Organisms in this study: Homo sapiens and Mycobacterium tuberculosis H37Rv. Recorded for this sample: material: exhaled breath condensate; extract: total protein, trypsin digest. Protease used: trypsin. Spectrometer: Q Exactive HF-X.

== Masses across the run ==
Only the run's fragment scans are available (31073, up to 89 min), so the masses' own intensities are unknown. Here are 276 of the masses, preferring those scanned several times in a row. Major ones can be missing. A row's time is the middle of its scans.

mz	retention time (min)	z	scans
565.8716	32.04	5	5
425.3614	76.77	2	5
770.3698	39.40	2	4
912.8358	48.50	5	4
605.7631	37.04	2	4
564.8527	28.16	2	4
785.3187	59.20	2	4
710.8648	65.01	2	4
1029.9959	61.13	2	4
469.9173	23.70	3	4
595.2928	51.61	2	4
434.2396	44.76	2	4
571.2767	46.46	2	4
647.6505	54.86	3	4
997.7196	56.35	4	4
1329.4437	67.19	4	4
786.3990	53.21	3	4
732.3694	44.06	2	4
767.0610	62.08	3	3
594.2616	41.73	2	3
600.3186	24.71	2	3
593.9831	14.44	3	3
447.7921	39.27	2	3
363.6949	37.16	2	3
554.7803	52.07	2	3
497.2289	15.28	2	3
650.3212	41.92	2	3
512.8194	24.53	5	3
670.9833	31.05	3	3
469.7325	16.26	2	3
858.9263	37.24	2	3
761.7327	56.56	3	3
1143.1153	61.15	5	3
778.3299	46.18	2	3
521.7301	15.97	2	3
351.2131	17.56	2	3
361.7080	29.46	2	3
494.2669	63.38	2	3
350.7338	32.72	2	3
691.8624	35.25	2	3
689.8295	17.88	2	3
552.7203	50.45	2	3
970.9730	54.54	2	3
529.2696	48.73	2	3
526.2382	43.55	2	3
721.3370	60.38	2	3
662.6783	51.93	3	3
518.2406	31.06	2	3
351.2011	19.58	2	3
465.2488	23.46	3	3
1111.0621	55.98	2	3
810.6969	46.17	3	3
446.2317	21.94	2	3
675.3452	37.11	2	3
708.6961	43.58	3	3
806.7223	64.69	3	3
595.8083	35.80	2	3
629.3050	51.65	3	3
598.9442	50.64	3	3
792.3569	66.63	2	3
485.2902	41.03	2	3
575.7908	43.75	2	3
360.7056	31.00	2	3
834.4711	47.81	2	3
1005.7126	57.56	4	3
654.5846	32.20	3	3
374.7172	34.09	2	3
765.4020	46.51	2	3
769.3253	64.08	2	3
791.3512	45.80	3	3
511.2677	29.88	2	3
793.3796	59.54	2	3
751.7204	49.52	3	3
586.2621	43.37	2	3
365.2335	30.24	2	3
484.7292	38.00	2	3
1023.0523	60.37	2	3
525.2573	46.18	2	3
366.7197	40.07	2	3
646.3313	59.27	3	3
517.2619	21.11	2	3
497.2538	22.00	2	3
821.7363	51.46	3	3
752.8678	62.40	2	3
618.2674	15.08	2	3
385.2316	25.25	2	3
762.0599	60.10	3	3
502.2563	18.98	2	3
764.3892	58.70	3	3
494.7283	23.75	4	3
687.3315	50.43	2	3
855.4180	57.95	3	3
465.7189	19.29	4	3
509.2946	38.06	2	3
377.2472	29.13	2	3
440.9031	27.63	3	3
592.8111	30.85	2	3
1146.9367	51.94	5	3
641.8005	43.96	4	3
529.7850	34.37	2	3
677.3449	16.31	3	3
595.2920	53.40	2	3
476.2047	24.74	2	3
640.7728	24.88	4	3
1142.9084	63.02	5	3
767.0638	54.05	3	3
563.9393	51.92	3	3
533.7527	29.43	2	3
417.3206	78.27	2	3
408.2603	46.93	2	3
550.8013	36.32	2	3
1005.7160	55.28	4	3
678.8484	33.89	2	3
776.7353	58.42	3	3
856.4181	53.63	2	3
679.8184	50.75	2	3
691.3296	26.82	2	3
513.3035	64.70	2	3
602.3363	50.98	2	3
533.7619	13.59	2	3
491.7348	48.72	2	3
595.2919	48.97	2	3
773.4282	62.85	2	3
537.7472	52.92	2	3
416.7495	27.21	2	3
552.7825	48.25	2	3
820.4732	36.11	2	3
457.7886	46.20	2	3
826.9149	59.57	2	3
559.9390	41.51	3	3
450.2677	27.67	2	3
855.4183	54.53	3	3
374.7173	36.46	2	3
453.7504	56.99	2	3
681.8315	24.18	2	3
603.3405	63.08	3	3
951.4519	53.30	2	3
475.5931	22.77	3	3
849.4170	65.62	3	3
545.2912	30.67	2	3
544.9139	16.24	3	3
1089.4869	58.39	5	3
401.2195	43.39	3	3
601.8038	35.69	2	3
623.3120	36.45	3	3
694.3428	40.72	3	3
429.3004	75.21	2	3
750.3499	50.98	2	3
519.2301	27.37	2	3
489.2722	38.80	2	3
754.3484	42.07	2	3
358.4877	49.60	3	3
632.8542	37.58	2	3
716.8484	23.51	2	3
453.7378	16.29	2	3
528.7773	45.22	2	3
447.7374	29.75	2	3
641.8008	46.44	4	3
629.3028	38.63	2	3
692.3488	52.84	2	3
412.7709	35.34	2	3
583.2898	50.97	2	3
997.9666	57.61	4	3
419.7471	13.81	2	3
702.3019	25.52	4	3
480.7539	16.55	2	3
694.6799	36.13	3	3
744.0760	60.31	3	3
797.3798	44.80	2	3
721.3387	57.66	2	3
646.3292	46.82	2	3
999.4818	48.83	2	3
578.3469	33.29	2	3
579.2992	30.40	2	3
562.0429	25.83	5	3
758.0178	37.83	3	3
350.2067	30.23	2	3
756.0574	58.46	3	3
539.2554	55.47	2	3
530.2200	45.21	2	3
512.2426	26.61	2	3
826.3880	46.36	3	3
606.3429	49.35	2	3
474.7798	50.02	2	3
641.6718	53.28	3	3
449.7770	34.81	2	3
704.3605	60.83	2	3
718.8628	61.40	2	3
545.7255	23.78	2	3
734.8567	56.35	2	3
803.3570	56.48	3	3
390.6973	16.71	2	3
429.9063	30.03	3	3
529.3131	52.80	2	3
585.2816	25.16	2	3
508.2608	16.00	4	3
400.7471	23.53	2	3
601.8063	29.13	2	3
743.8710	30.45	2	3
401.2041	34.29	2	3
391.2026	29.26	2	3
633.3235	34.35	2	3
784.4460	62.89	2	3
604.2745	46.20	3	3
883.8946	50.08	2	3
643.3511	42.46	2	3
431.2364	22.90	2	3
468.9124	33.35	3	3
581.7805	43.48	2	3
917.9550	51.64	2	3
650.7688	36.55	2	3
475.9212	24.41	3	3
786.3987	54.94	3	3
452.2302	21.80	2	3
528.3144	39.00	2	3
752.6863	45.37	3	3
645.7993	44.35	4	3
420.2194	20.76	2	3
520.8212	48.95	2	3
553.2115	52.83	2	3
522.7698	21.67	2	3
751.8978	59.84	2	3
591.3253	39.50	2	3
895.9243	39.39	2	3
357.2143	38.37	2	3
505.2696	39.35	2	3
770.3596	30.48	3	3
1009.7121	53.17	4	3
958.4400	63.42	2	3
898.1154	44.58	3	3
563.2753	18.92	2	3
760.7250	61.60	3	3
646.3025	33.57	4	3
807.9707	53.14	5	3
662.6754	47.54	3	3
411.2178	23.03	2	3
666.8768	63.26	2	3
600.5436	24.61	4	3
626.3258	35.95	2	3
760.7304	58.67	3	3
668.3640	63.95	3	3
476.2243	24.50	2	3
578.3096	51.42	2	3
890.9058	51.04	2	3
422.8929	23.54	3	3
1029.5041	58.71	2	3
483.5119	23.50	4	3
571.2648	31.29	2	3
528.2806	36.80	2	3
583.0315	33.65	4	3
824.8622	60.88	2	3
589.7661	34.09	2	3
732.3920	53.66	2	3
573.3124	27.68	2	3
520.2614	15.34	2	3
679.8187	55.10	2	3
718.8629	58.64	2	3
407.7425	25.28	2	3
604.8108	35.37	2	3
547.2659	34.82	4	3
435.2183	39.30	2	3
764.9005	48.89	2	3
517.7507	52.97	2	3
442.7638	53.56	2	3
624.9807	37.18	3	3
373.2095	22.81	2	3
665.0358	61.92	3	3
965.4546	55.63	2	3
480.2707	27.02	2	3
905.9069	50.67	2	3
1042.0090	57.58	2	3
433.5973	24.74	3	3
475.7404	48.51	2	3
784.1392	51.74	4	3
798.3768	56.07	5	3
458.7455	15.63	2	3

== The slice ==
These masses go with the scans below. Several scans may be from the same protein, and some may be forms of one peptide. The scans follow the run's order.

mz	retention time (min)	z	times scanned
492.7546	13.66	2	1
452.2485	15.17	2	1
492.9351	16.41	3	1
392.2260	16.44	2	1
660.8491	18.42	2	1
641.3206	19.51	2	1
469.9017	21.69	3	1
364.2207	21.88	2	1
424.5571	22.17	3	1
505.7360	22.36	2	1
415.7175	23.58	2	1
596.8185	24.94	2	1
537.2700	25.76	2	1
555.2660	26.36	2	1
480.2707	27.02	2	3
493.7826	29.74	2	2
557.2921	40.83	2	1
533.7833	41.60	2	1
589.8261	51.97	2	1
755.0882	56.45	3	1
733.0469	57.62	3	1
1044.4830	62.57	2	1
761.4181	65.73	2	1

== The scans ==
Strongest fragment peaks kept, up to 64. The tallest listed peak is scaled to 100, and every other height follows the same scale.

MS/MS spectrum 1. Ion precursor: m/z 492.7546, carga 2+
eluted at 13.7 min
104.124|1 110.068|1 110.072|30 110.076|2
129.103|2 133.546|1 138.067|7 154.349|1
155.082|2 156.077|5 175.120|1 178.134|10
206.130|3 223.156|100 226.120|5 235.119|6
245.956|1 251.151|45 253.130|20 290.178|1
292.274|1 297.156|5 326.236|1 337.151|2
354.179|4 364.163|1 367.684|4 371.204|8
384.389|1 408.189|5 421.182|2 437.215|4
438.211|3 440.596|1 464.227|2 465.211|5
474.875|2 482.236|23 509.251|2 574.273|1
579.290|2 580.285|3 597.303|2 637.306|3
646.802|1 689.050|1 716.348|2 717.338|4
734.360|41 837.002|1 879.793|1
Sequence: HIPGAAGQPH
ID confidence: 0.99
Next best: none
Fragment matches:
110.072: imm(H)
138.067: y1-H2O
155.082: PG internal
156.077: y1
223.156: a2
226.120: QP internal
235.119: y2-H2O
251.151: b2
253.130: y2
297.156: PGAA internal
354.179: AGQP internal
364.163: y3-NH3
367.684: y8^2
421.182: y4-NH3
438.211: y4
482.236: PGAAGQ internal
509.251: y5
580.285: y6
637.306: y7
717.338: y8-NH3
734.360: y8

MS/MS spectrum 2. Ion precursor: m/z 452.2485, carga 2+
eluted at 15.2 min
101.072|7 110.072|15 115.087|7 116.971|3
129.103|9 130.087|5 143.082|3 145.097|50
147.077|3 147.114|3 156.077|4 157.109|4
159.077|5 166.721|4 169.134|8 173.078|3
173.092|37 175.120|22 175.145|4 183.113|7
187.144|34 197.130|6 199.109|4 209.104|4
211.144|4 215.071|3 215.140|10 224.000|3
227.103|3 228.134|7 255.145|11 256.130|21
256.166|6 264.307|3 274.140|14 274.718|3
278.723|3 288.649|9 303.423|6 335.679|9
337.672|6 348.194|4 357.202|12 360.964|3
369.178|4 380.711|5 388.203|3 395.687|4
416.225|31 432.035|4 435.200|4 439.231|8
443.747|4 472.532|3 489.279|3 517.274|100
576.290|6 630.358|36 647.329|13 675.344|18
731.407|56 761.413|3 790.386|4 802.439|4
Sequence: TATITGSPR
ID confidence: 0.99
Next best: none
Fragment matches:
145.097: a2
157.109: y1-H2O
159.077: TG internal
173.092: b2
175.120: y1
187.144: TI-CO internal
197.130: TI-H2O internal
215.140: TI internal
255.145: y2-NH3
256.130: b3-H2O
274.140: b3
357.202: y7-H2O^2
416.225: y4
517.274: y5
630.358: y6
731.407: y7
802.439: y8

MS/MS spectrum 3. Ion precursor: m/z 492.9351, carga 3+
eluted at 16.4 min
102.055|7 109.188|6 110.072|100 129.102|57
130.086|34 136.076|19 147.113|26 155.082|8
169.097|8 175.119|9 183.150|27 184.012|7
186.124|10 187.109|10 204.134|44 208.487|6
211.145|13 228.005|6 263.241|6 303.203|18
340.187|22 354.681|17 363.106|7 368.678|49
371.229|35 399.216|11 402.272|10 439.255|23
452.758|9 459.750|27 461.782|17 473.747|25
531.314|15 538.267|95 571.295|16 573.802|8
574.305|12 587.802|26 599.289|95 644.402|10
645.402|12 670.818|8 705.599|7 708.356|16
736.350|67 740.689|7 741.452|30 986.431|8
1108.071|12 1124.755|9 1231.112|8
Sequence: RQNAEHPIEVVGK
ID confidence: 0.99
Next best: none
Fragment matches:
102.055: imm(E)
110.072: imm(H)
129.102: y1-H2O
130.086: y1-NH3
147.113: y1
183.150: PI-CO internal
186.124: y2-H2O
187.109: y2-NH3
204.134: y2
211.145: PI internal
303.203: y3
340.187: PIE internal
368.678: b6^2
371.229: y7^2
402.272: y4
439.255: PIEV internal
473.747: b8^2
531.314: y5
538.267: b9^2
571.295: a5
587.802: b10^2
599.289: b5
644.402: y6
708.356: a6
736.350: b6
741.452: y7

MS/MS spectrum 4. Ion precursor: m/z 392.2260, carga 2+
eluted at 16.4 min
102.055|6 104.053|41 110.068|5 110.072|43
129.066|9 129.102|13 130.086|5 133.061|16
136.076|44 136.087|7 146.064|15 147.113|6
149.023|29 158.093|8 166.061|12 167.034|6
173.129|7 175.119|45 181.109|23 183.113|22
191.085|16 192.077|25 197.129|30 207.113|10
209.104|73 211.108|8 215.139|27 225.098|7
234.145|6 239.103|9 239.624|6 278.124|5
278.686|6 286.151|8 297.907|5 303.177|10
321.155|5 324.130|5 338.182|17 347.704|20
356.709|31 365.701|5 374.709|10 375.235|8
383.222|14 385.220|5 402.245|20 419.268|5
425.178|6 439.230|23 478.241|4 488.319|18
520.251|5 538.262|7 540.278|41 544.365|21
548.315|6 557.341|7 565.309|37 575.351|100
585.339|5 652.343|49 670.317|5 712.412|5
Sequence: AHSLSLR
ID confidence: 0.99
Next best: none
Fragment matches:
110.072: imm(H)
158.093: y1-NH3
175.119: y1
181.109: a2
209.104: b2
239.624: b5-H2O^2
278.124: b3-H2O
338.182: HSL internal
347.704: y6-H2O^2
356.709: y6^2
375.235: y3
383.222: parent-H2O^2
478.241: b5-H2O
488.319: y4
557.341: y5-H2O
575.351: y5
712.412: y6

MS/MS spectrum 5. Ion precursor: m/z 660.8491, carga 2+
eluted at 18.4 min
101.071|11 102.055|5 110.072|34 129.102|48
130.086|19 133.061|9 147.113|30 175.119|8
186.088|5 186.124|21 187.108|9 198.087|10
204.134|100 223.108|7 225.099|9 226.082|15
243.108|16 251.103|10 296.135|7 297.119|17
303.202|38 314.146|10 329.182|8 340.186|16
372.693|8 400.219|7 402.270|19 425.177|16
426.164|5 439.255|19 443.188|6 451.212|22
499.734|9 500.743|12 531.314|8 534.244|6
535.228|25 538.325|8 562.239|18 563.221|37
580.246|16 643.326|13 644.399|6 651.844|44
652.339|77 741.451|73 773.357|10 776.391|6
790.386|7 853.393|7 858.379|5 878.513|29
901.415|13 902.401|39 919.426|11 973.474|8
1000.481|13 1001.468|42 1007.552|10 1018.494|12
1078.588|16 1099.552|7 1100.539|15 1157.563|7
Relative to scan 3, this peptide measures about 156.10 Da lighter. The peaks in common include that scan's y1, y2, y3, y4, y5, y6 and y7. Moved by the same mass: that scan's b5 to 443.188 (b4 here), b6 to 580.246 (b5 here).
Sequence: QNAEHPIEVVGK
ID confidence: 0.99
Next best: none
Fragment matches:
101.071: a1
102.055: imm(E)
110.072: imm(H)
129.102: y1-H2O
130.086: y1-NH3
147.113: y1
186.088: NA internal
186.124: y2-H2O
187.108: y2-NH3
204.134: y2
225.099: b2-H2O
226.082: b2-NH3
243.108: b2
296.135: b3-H2O
297.119: b3-NH3
303.202: y3
314.146: b3
340.186: PIE internal
402.270: y4
425.177: b4-H2O
426.164: b4-NH3
439.255: PIEV internal
443.188: b4
451.212: b8-H2O^2
500.743: b9-H2O^2
531.314: y5
538.325: PIEVV internal
562.239: b5-H2O
563.221: b5-NH3
580.246: b5
644.399: y6
651.844: parent-H2O^2
652.339: parent-NH3^2
741.451: y7
773.357: b7-NH3
790.386: b7
878.513: y8
901.415: b8-H2O
902.401: b8-NH3
919.426: b8
1000.481: b9-H2O
1001.468: b9-NH3
1007.552: y9
1018.494: b9
1078.588: y10
1099.552: b10-H2O
1100.539: b10-NH3
1157.563: b11-NH3

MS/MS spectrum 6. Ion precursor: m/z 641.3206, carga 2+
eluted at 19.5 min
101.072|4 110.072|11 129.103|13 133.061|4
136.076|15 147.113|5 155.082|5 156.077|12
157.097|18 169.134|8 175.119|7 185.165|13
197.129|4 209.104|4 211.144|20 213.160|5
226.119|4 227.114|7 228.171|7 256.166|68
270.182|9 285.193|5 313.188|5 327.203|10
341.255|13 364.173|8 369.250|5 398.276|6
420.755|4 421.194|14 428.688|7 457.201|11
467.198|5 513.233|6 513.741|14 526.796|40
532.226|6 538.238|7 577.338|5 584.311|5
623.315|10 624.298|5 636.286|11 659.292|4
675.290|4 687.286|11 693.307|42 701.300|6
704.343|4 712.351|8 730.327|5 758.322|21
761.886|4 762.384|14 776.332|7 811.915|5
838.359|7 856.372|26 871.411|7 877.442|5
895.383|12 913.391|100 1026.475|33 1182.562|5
Sequence: VGVIGYGSQGHAH
ID confidence: 0.99
Next best: none
Fragment matches:
101.072: imm(Q)
110.072: imm(H)
129.103: a2
136.076: imm(Y)
156.077: y1
157.097: b2
185.165: VI-CO internal
209.104: y2-H2O
213.160: VI internal
227.114: y2
228.171: a3
256.166: b3
270.182: GVI internal
327.203: GVIG internal
341.255: a4
364.173: y3
369.250: b4
421.194: y4
428.688: y8^2
457.201: y9^2
513.741: y10^2
532.226: y5-NH3
636.286: y6
675.290: y7-H2O
693.307: y7
838.359: y8-H2O
856.372: y8
895.383: y9-H2O
913.391: y9
1026.475: y10
1182.562: y12

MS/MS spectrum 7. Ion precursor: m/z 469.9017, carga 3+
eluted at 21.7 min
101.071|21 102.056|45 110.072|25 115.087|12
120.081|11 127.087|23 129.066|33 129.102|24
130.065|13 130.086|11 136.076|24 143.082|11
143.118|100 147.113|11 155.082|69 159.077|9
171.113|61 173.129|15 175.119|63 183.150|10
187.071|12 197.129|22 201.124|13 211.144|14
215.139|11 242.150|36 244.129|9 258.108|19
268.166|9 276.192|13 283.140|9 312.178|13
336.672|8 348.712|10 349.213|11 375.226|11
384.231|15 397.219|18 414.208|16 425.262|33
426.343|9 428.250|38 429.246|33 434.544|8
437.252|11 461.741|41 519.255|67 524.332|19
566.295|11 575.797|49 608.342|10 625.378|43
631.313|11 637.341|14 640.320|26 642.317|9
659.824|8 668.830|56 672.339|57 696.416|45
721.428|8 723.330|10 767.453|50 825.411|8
Sequence: AGEIDEAEYVRR
ID confidence: 0.99
Next best: none
Fragment matches:
101.071: a2
102.056: imm(E)
129.066: b2
136.076: imm(Y)
175.119: y1
258.108: b3
397.219: y6^2
461.741: y7^2
519.255: y8^2
575.797: y9^2
631.313: y10-H2O^2
640.320: y10^2
659.824: y11-H2O^2
668.830: y11^2
Probably co-isolated: GLAATVIHR [z=2] - b2 171.113, b3 242.150, y2 312.178, y3 425.262, y4 524.332, y5 625.378, y6 696.416, y7 767.453

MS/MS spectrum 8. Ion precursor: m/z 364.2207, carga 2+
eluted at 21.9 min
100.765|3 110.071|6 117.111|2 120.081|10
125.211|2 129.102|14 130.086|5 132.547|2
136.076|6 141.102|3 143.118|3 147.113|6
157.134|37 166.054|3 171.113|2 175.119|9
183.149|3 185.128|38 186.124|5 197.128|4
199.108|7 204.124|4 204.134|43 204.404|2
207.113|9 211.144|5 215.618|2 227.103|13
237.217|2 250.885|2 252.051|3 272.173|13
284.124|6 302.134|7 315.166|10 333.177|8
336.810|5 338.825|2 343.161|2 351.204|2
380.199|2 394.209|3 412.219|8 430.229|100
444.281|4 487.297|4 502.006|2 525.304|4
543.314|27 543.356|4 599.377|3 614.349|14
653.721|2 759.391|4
Sequence: LAIPEGK
ID confidence: 0.95
Next best: none
Fragment matches:
129.102: y1-H2O
130.086: y1-NH3
147.113: y1
157.134: a2
183.149: IP-CO internal
185.128: b2
186.124: y2-H2O
199.108: PE-CO internal
204.134: y2
211.144: IP internal
215.618: y4^2
227.103: PE internal
284.124: PEG internal
315.166: y3-H2O
333.177: y3
412.219: y4-H2O
430.229: y4
525.304: y5-H2O
543.314: y5
614.349: y6

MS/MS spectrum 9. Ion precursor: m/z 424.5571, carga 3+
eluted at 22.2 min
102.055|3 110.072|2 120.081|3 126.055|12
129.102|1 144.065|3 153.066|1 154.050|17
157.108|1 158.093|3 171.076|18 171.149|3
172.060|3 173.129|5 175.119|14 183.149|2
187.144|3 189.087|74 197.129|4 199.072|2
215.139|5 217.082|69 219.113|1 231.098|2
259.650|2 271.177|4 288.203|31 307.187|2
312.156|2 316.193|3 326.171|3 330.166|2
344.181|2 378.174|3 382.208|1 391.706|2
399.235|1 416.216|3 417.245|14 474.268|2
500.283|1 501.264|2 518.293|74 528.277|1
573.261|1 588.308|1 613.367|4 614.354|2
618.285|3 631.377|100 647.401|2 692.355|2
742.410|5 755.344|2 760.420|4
Sequence: no reliable match
Some peaks fit a peptide that may have been co-isolated: SEITELR [z=2] - y1 175.119, b2 217.082, y2 288.203, b3 330.166, y3 417.245, y4 518.293, y5 631.377, y6 760.420

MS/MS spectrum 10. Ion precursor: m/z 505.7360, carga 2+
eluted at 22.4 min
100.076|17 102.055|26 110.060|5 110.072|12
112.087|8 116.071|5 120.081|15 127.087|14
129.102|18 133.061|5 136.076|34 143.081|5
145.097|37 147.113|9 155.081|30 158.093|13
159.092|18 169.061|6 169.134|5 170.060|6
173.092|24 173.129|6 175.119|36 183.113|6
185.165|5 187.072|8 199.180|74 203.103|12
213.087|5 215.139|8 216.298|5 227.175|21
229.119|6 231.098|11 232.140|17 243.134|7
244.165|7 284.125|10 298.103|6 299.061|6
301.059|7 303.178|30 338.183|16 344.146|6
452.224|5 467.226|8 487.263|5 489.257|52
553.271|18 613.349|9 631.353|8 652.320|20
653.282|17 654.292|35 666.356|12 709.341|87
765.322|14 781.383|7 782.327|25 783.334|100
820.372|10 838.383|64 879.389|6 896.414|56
Sequence: ATEGYWAGR
ID confidence: 0.99
Next best: none
Fragment matches:
102.055: imm(E)
112.087: imm(R-NH3)
136.076: imm(Y)
145.097: a2
155.081: b2-H2O
158.093: y1-NH3
159.092: imm(W)
169.061: EG-H2O internal
173.092: b2
175.119: y1
187.072: EG internal
203.103: TE-CO internal
213.087: TE-H2O internal
231.098: TE internal
232.140: y2
284.125: b3-H2O
303.178: y3
489.257: y4
652.320: y5
709.341: y6
820.372: y7-H2O
838.383: y7

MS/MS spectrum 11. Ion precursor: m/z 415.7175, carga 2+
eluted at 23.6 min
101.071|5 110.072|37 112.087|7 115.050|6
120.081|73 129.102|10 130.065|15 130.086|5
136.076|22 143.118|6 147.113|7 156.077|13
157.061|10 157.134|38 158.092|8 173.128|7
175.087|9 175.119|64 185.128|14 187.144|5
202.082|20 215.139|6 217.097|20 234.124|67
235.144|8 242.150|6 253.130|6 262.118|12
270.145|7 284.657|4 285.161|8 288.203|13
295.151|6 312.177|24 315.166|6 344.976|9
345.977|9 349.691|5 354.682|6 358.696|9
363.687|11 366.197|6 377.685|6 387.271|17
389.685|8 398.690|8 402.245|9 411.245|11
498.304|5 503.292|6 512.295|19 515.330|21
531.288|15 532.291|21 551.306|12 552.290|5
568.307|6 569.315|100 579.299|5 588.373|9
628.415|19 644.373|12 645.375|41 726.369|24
Sequence: NFGTVHR
ID confidence: 0.99
Next best: none
Fragment matches:
110.072: imm(H)
112.087: imm(R-NH3)
120.081: imm(F)
158.092: y1-NH3
175.119: y1
234.124: a2
262.118: b2
285.161: y5^2
295.151: y2-NH3
312.177: y2
349.691: y6-H2O^2
358.696: y6^2
411.245: y3
512.295: y4
551.306: y5-H2O
552.290: y5-NH3
569.315: y5

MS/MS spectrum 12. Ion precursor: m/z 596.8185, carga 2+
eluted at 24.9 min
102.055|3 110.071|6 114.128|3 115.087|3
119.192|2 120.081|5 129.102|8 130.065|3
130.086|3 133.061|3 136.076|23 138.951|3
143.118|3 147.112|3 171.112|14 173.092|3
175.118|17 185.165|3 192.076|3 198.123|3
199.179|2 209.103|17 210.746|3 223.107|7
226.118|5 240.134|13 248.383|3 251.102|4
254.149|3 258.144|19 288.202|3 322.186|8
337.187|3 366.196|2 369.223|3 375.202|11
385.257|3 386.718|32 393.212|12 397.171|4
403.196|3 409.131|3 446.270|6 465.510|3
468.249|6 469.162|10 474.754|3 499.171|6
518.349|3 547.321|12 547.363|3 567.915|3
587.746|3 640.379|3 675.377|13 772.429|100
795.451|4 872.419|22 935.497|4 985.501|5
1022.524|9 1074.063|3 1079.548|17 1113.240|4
Sequence: IGSYPQTSAIR
ID confidence: 0.99
Next best: none
Fragment matches:
136.076: imm(Y)
143.118: a2
171.112: b2
175.118: y1
198.123: PQ-CO internal
223.107: SY-CO internal
226.118: PQ internal
240.134: b3-H2O
251.102: SY internal
258.144: b3
288.202: y2
386.718: y7^2
403.196: b4-H2O
446.270: y4
468.249: y8^2
547.321: y5
675.377: y6
772.429: y7
935.497: y8
1022.524: y9
1079.548: y10

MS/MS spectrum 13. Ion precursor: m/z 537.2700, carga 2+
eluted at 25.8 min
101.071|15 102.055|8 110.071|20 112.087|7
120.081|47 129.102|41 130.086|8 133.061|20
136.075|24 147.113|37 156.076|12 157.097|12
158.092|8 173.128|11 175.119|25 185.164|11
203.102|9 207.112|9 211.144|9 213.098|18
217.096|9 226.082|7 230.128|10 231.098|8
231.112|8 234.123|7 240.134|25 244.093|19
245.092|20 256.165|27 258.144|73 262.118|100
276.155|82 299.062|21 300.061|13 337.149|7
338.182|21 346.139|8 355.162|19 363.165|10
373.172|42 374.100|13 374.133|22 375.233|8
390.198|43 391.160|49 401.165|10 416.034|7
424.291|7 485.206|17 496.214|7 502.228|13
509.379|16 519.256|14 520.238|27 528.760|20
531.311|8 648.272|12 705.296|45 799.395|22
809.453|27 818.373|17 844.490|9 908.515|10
Relative to scan 6, this peptide measures about 208.10 Da lighter. Recurring here: that scan's b2, b3 and y1. Shifted by that mass: scan 6's y4 to 213.098 (y2 here), y7 to 485.206 (y5 here), y8 to 648.272 (y6 here), y9 to 705.296 (y7 here), y10 to 818.373 (y8 here).
Sequence: VGVIGYGSQGH
ID confidence: 0.99
Next best: none
Fragment matches:
101.071: imm(Q)
110.071: imm(H)
129.102: a2
136.075: imm(Y)
156.076: y1
157.097: b2
213.098: y2
256.165: b3
485.206: y5
528.760: parent-NH3^2
648.272: y6
705.296: y7
818.373: y8

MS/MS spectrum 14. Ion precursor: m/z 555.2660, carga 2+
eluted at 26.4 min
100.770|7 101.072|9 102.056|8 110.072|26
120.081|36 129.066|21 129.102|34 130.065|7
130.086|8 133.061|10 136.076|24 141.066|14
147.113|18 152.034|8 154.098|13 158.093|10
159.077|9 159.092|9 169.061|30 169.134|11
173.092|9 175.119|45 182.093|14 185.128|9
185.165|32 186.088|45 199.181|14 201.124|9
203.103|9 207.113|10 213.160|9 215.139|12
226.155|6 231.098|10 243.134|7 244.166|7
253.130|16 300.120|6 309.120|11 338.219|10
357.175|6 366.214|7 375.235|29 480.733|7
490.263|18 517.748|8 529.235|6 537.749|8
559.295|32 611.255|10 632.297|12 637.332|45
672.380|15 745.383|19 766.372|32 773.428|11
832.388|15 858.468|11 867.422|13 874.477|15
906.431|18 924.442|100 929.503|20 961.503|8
Sequence: GQGTEFDSLR
ID confidence: 0.99
Next best: none
Fragment matches:
101.072: imm(Q)
102.056: imm(E)
120.081: imm(F)
141.066: GT-H2O internal
158.093: a2
159.077: GT internal
169.061: b2-NH3
175.119: y1
186.088: b2
201.124: SL internal
203.103: TE-CO internal
231.098: TE internal
375.235: y3
490.263: y4
517.748: y9-H2O^2
637.332: y5
766.372: y6
867.422: y7
906.431: y8-H2O
924.442: y8

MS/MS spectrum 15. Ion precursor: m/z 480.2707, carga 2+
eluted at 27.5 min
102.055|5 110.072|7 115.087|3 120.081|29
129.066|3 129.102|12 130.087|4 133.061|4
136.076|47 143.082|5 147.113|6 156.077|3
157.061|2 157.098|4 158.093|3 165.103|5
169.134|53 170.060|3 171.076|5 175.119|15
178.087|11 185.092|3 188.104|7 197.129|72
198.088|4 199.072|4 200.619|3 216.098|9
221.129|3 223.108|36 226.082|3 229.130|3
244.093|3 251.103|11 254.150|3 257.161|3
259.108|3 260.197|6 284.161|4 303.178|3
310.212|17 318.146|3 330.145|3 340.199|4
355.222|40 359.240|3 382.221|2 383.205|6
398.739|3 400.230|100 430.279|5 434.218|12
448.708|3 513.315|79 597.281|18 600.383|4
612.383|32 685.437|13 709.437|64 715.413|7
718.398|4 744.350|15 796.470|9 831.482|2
Sequence: YSPVLPAGR
ID confidence: 0.99
Next best: none
Fragment matches:
129.066: AG internal
136.076: imm(Y)
157.098: SP-CO internal
158.093: y1-NH3
169.134: PV-CO internal
175.119: y1
185.092: SP internal
197.129: PV internal
200.619: y4^2
223.108: a2
251.103: b2
257.161: y5^2
284.161: SPV internal
303.178: y3
310.212: PVL internal
330.145: b3-H2O
355.222: y7^2
382.221: y4-H2O
383.205: y4-NH3
398.739: y8^2
400.230: y4
513.315: y5
612.383: y6
709.437: y7
796.470: y8

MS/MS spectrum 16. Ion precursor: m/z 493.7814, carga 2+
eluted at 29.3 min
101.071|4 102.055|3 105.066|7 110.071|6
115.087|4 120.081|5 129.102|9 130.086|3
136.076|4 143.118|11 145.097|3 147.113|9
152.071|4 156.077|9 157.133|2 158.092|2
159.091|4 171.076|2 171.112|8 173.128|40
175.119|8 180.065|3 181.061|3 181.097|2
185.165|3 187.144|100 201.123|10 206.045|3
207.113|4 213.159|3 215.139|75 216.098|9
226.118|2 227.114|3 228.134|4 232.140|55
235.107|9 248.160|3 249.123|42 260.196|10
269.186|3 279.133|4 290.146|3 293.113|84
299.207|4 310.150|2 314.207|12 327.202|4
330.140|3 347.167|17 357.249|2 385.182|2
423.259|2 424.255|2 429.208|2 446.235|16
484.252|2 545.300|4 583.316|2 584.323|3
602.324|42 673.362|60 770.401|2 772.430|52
Sequence: TLVAGVVDGR
ID confidence: 0.90
Next best: none
Fragment matches:
143.118: VA-CO internal
158.092: y1-NH3
171.112: VA internal
175.119: y1
185.165: LV-CO internal
187.144: a2
213.159: LV internal
215.139: b2
228.134: VAG internal
232.140: y2
314.207: b3
327.202: VAGV internal
330.140: y3-NH3
347.167: y3
424.255: b5-H2O
429.208: y4-NH3
446.235: y4
545.300: y5
602.324: y6
673.362: y7
772.430: y8

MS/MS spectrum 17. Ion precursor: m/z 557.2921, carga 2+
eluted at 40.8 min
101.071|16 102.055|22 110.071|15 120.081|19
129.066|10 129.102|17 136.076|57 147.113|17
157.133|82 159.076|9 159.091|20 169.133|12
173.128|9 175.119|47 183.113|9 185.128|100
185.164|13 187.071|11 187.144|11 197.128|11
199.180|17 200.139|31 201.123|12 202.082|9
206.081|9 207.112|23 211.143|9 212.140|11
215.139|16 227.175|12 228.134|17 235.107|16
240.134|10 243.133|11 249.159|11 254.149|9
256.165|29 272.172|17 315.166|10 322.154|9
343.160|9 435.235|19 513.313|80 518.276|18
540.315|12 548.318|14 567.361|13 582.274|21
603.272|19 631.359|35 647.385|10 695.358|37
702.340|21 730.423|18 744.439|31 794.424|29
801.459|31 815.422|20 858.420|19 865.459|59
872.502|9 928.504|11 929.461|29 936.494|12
Sequence: LAAYLM[+15.9949]LM[+15.9949]R
ID confidence: 0.99
Next best: none
Fragment matches:
136.076: imm(Y)
157.133: a2
175.119: y1
185.128: b2
256.165: b3
322.154: y2
435.235: y3
518.276: y4-CH4SO
582.274: y4
631.359: y5-CH4SO
695.358: y5
794.424: y6-CH4SO
858.420: y6
865.459: y7-CH4SO
929.461: y7
936.494: y8-CH4SO

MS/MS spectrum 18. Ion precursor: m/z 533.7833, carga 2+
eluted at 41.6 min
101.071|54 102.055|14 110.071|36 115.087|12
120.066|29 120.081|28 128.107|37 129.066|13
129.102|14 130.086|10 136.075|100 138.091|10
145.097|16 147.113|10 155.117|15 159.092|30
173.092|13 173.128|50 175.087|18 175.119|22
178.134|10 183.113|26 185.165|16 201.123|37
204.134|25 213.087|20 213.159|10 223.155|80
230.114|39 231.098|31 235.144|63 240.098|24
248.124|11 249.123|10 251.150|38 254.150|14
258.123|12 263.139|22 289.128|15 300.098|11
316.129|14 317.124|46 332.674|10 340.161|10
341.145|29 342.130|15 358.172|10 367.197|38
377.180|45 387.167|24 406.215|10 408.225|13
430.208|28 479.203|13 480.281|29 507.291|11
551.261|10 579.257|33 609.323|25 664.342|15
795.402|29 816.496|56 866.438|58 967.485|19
Sequence: VTAWELYGK
ID confidence: 0.99
Next best: none
Fragment matches:
102.055: imm(E)
129.102: y1-H2O
130.086: y1-NH3
136.075: imm(Y)
147.113: y1
159.092: imm(W)
173.128: a2
183.113: b2-H2O
201.123: b2
204.134: y2
254.150: b3-H2O
367.197: y3
387.167: AWE internal
480.281: y4
609.323: y5
795.402: y6
866.438: y7
967.485: y8

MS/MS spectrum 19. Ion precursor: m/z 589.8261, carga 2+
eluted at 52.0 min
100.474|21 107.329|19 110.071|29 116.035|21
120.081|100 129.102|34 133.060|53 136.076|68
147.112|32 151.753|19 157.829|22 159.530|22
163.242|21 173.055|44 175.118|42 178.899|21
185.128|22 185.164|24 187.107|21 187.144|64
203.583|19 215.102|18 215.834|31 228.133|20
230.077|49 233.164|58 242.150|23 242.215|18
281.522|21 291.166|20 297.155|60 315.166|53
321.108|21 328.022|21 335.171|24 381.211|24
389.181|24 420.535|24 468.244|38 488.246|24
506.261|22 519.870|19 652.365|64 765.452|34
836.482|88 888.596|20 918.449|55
Sequence: GDGLALALSYAK
ID confidence: 0.99
Next best: none
Fragment matches:
129.102: y1-H2O
136.076: imm(Y)
147.112: y1
173.055: b2
230.077: b3
242.150: GLA internal
381.211: y3
468.244: y4
652.365: y6
765.452: y7
836.482: y8

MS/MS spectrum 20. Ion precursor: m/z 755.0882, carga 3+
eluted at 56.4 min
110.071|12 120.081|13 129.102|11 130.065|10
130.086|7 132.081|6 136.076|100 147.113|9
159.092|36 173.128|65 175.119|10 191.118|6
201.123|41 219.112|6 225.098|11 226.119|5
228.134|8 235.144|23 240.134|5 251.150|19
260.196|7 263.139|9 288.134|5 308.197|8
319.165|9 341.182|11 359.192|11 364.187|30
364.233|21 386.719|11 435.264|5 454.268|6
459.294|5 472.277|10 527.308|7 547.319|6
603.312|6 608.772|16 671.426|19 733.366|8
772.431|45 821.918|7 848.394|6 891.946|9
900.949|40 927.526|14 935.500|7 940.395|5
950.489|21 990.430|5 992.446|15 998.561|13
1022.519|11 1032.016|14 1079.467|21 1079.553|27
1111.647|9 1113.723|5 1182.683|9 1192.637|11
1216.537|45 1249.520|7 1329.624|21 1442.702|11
Against scan 12, this peptide measures about 1070.62 Da heavier. The peaks in common include that scan's y1, y5, y7, y7^2, y8, y9 and y10.
Sequence: LHLPPLPTTTIGSYPQTSAIR
ID confidence: 0.99
Next best: none
Fragment matches:
110.071: imm(H)
136.076: imm(Y)
175.119: y1
251.150: b2
308.197: LPP internal
359.192: TIGS internal
364.233: b3
386.719: y7^2
435.264: b8^2
527.308: b10-H2O^2
547.319: y5
671.426: b6
772.431: y7
935.500: y8
998.561: y19-NH3^2
1022.519: y9
1079.553: y10
1192.637: y11
Probably co-isolated: SLYVSATVILHSGSDMVQAER [z=3] - b2 201.123, b3 364.187, y6 733.366, y7 848.394, y9 992.446, y11 1216.537, y12 1329.624, y13 1442.702

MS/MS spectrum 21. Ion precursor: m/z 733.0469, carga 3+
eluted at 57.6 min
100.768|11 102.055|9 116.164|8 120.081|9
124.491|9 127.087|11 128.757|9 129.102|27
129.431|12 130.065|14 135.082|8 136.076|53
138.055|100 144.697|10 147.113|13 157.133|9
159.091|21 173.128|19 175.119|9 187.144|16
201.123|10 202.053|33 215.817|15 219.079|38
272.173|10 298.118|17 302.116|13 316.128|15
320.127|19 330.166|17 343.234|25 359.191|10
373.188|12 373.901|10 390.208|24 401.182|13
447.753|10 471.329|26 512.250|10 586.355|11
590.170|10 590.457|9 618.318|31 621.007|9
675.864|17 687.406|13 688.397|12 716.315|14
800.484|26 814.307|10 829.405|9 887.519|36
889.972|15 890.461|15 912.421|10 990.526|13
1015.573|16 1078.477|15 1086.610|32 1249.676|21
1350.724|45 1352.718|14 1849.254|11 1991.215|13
Sequence: AM[+15.9949]TVEWITYAQSLTDKPVK
ID confidence: 0.99
Next best: none
Fragment matches:
102.055: imm(E)
129.102: y1-H2O
136.076: imm(Y)
147.113: y1
159.091: imm(W)
173.128: TV-CO internal
201.123: TV internal
219.079: b2
298.118: EW-H2O internal
302.116: b3-H2O
316.128: EW internal
320.127: b3
330.166: TVE internal
343.234: y3
401.182: b4-H2O
471.329: y4
586.355: y5
675.864: y12^2
687.406: y6
716.315: b6-H2O
800.484: y7
887.519: y8
889.972: y15^2
1015.573: y9
1086.610: y10
1249.676: y11
1350.724: y12

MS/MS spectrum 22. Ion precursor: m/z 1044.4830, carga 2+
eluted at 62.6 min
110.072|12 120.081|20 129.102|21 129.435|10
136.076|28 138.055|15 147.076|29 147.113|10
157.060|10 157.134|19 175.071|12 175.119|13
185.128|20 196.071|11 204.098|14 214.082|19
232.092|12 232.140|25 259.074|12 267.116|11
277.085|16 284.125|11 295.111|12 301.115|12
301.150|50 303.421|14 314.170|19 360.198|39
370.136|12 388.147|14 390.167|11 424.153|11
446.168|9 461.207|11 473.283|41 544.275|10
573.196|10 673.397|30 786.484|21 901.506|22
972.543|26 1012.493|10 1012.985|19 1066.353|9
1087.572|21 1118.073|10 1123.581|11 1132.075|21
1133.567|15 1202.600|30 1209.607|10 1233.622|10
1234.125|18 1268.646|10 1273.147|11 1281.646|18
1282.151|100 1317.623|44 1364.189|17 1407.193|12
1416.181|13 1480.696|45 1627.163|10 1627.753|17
Sequence: ALEM[+15.9949]FYDDDADLSIIQGR
ID confidence: 0.99
Next best: none
Fragment matches:
120.081: imm(F)
136.076: imm(Y)
157.134: a2
175.119: y1
185.128: b2
232.140: y2
259.074: EM[+15.9949]-H2O internal
267.116: M[+15.9949]F-CO internal
277.085: EM[+15.9949] internal
295.111: M[+15.9949]F internal
314.170: b3
360.198: y3
390.167: LEM[+15.9949] internal
424.153: EM[+15.9949]F internal
461.207: b4
473.283: y4
544.275: b5-CH4SO
573.196: M[+15.9949]FYD internal
673.397: y6
786.484: y7
901.506: y8
972.543: y9
1087.572: y10
1202.600: y11
1317.623: y12
1480.696: y13
1627.753: y14

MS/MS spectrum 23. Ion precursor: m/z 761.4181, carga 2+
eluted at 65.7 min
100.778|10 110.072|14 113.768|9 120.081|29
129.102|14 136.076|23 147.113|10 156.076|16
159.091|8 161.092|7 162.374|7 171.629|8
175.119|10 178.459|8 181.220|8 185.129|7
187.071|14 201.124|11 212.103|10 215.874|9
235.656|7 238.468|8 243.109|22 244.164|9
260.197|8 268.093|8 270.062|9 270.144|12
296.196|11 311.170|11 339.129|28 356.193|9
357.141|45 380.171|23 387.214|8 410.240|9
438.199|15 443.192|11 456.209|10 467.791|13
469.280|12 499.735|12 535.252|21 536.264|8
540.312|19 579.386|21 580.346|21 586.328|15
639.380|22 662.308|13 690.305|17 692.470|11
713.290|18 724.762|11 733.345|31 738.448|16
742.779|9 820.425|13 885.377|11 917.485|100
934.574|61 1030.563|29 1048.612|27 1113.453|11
Sequence: ADSTVNPVVVALLSH
ID confidence: 0.99
Next best: none
Fragment matches:
110.072: imm(H)
156.076: y1
187.071: b2
243.109: y2
296.196: PVV internal
311.170: VNP internal
356.193: y3
357.141: b4-H2O
410.240: VNPV internal
456.209: b5-H2O
467.791: y9^2
469.280: y4
540.312: y5
579.386: PVVVAL internal
639.380: y6
738.448: y7
934.574: y9
1048.612: y10

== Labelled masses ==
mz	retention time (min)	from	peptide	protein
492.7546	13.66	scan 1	HIPGAAGQPH	dhmA1
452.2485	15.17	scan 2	TATITGSPR	metE
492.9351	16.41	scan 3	RQNAEHPIEVVGK	ilvC
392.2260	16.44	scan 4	AHSLSLR	ilvC
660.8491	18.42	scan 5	QNAEHPIEVVGK	ilvC
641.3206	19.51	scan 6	VGVIGYGSQGHAH	ilvC
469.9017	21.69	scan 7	AGEIDEAEYVRR	metE
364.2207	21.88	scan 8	LAIPEGK	APOB
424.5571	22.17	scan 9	no label	-
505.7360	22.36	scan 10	ATEGYWAGR	metE
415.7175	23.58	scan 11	NFGTVHR	dhmA1
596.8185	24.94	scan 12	IGSYPQTSAIR	metE
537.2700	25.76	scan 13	VGVIGYGSQGH	ilvC
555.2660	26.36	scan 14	GQGTEFDSLR	Possible conserved membrane protein (O69661)
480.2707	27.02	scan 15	YSPVLPAGR	dhmA1
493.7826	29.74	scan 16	TLVAGVVDGR	metE
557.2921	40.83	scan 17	LAAYLM[+15.9949]LM[+15.9949]R	APOB
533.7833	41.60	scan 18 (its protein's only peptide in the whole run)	VTAWELYGK	Uncharacterized protein (P95184) (rests on one peptide)
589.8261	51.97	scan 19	GDGLALALSYAK	ilvC
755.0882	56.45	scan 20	LHLPPLPTTTIGSYPQTSAIR	metE
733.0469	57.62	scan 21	AM[+15.9949]TVEWITYAQSLTDKPVK	metE
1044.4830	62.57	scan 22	ALEM[+15.9949]FYDDDADLSIIQGR	ilvC
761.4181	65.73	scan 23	ADSTVNPVVVALLSH	atpFH

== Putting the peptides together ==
- Scans 1, 11 and 15: 3 peptides of Haloalkane dehalogenase 1 (dhmA1, P9WMS3, Mycobacterium tuberculosis). These scans cover residues 170-178, 181-187 and 263-272 of its 300 residues.
- Scans 2, 7, 10, 12, 16, 20 and 21: 7 peptides of 5-methyltetrahydropteroyltriglutamate--homocysteine methyltransferase (metE, P9WK07, Mycobacterium tuberculosis). These scans cover residues 11-19, 29-37, 288-297, 427-447, 455-466 and 537-555 of its 759 residues.
- Scans 3, 4, 5, 6, 13, 19 and 22: 7 peptides of Ketol-acid reductoisomerase (NADP(+)) (ilvC, P9WKJ7, Mycobacterium tuberculosis). These scans cover residues 2-19, 21-38, 160-171 and 308-320 of its 337 residues.
- Scans 8 and 17: 2 peptides of Apolipoprotein B-100 (APOB, P04114, Homo sapiens). These scans cover residues 133-139 and 559-567 of its 4563 residues.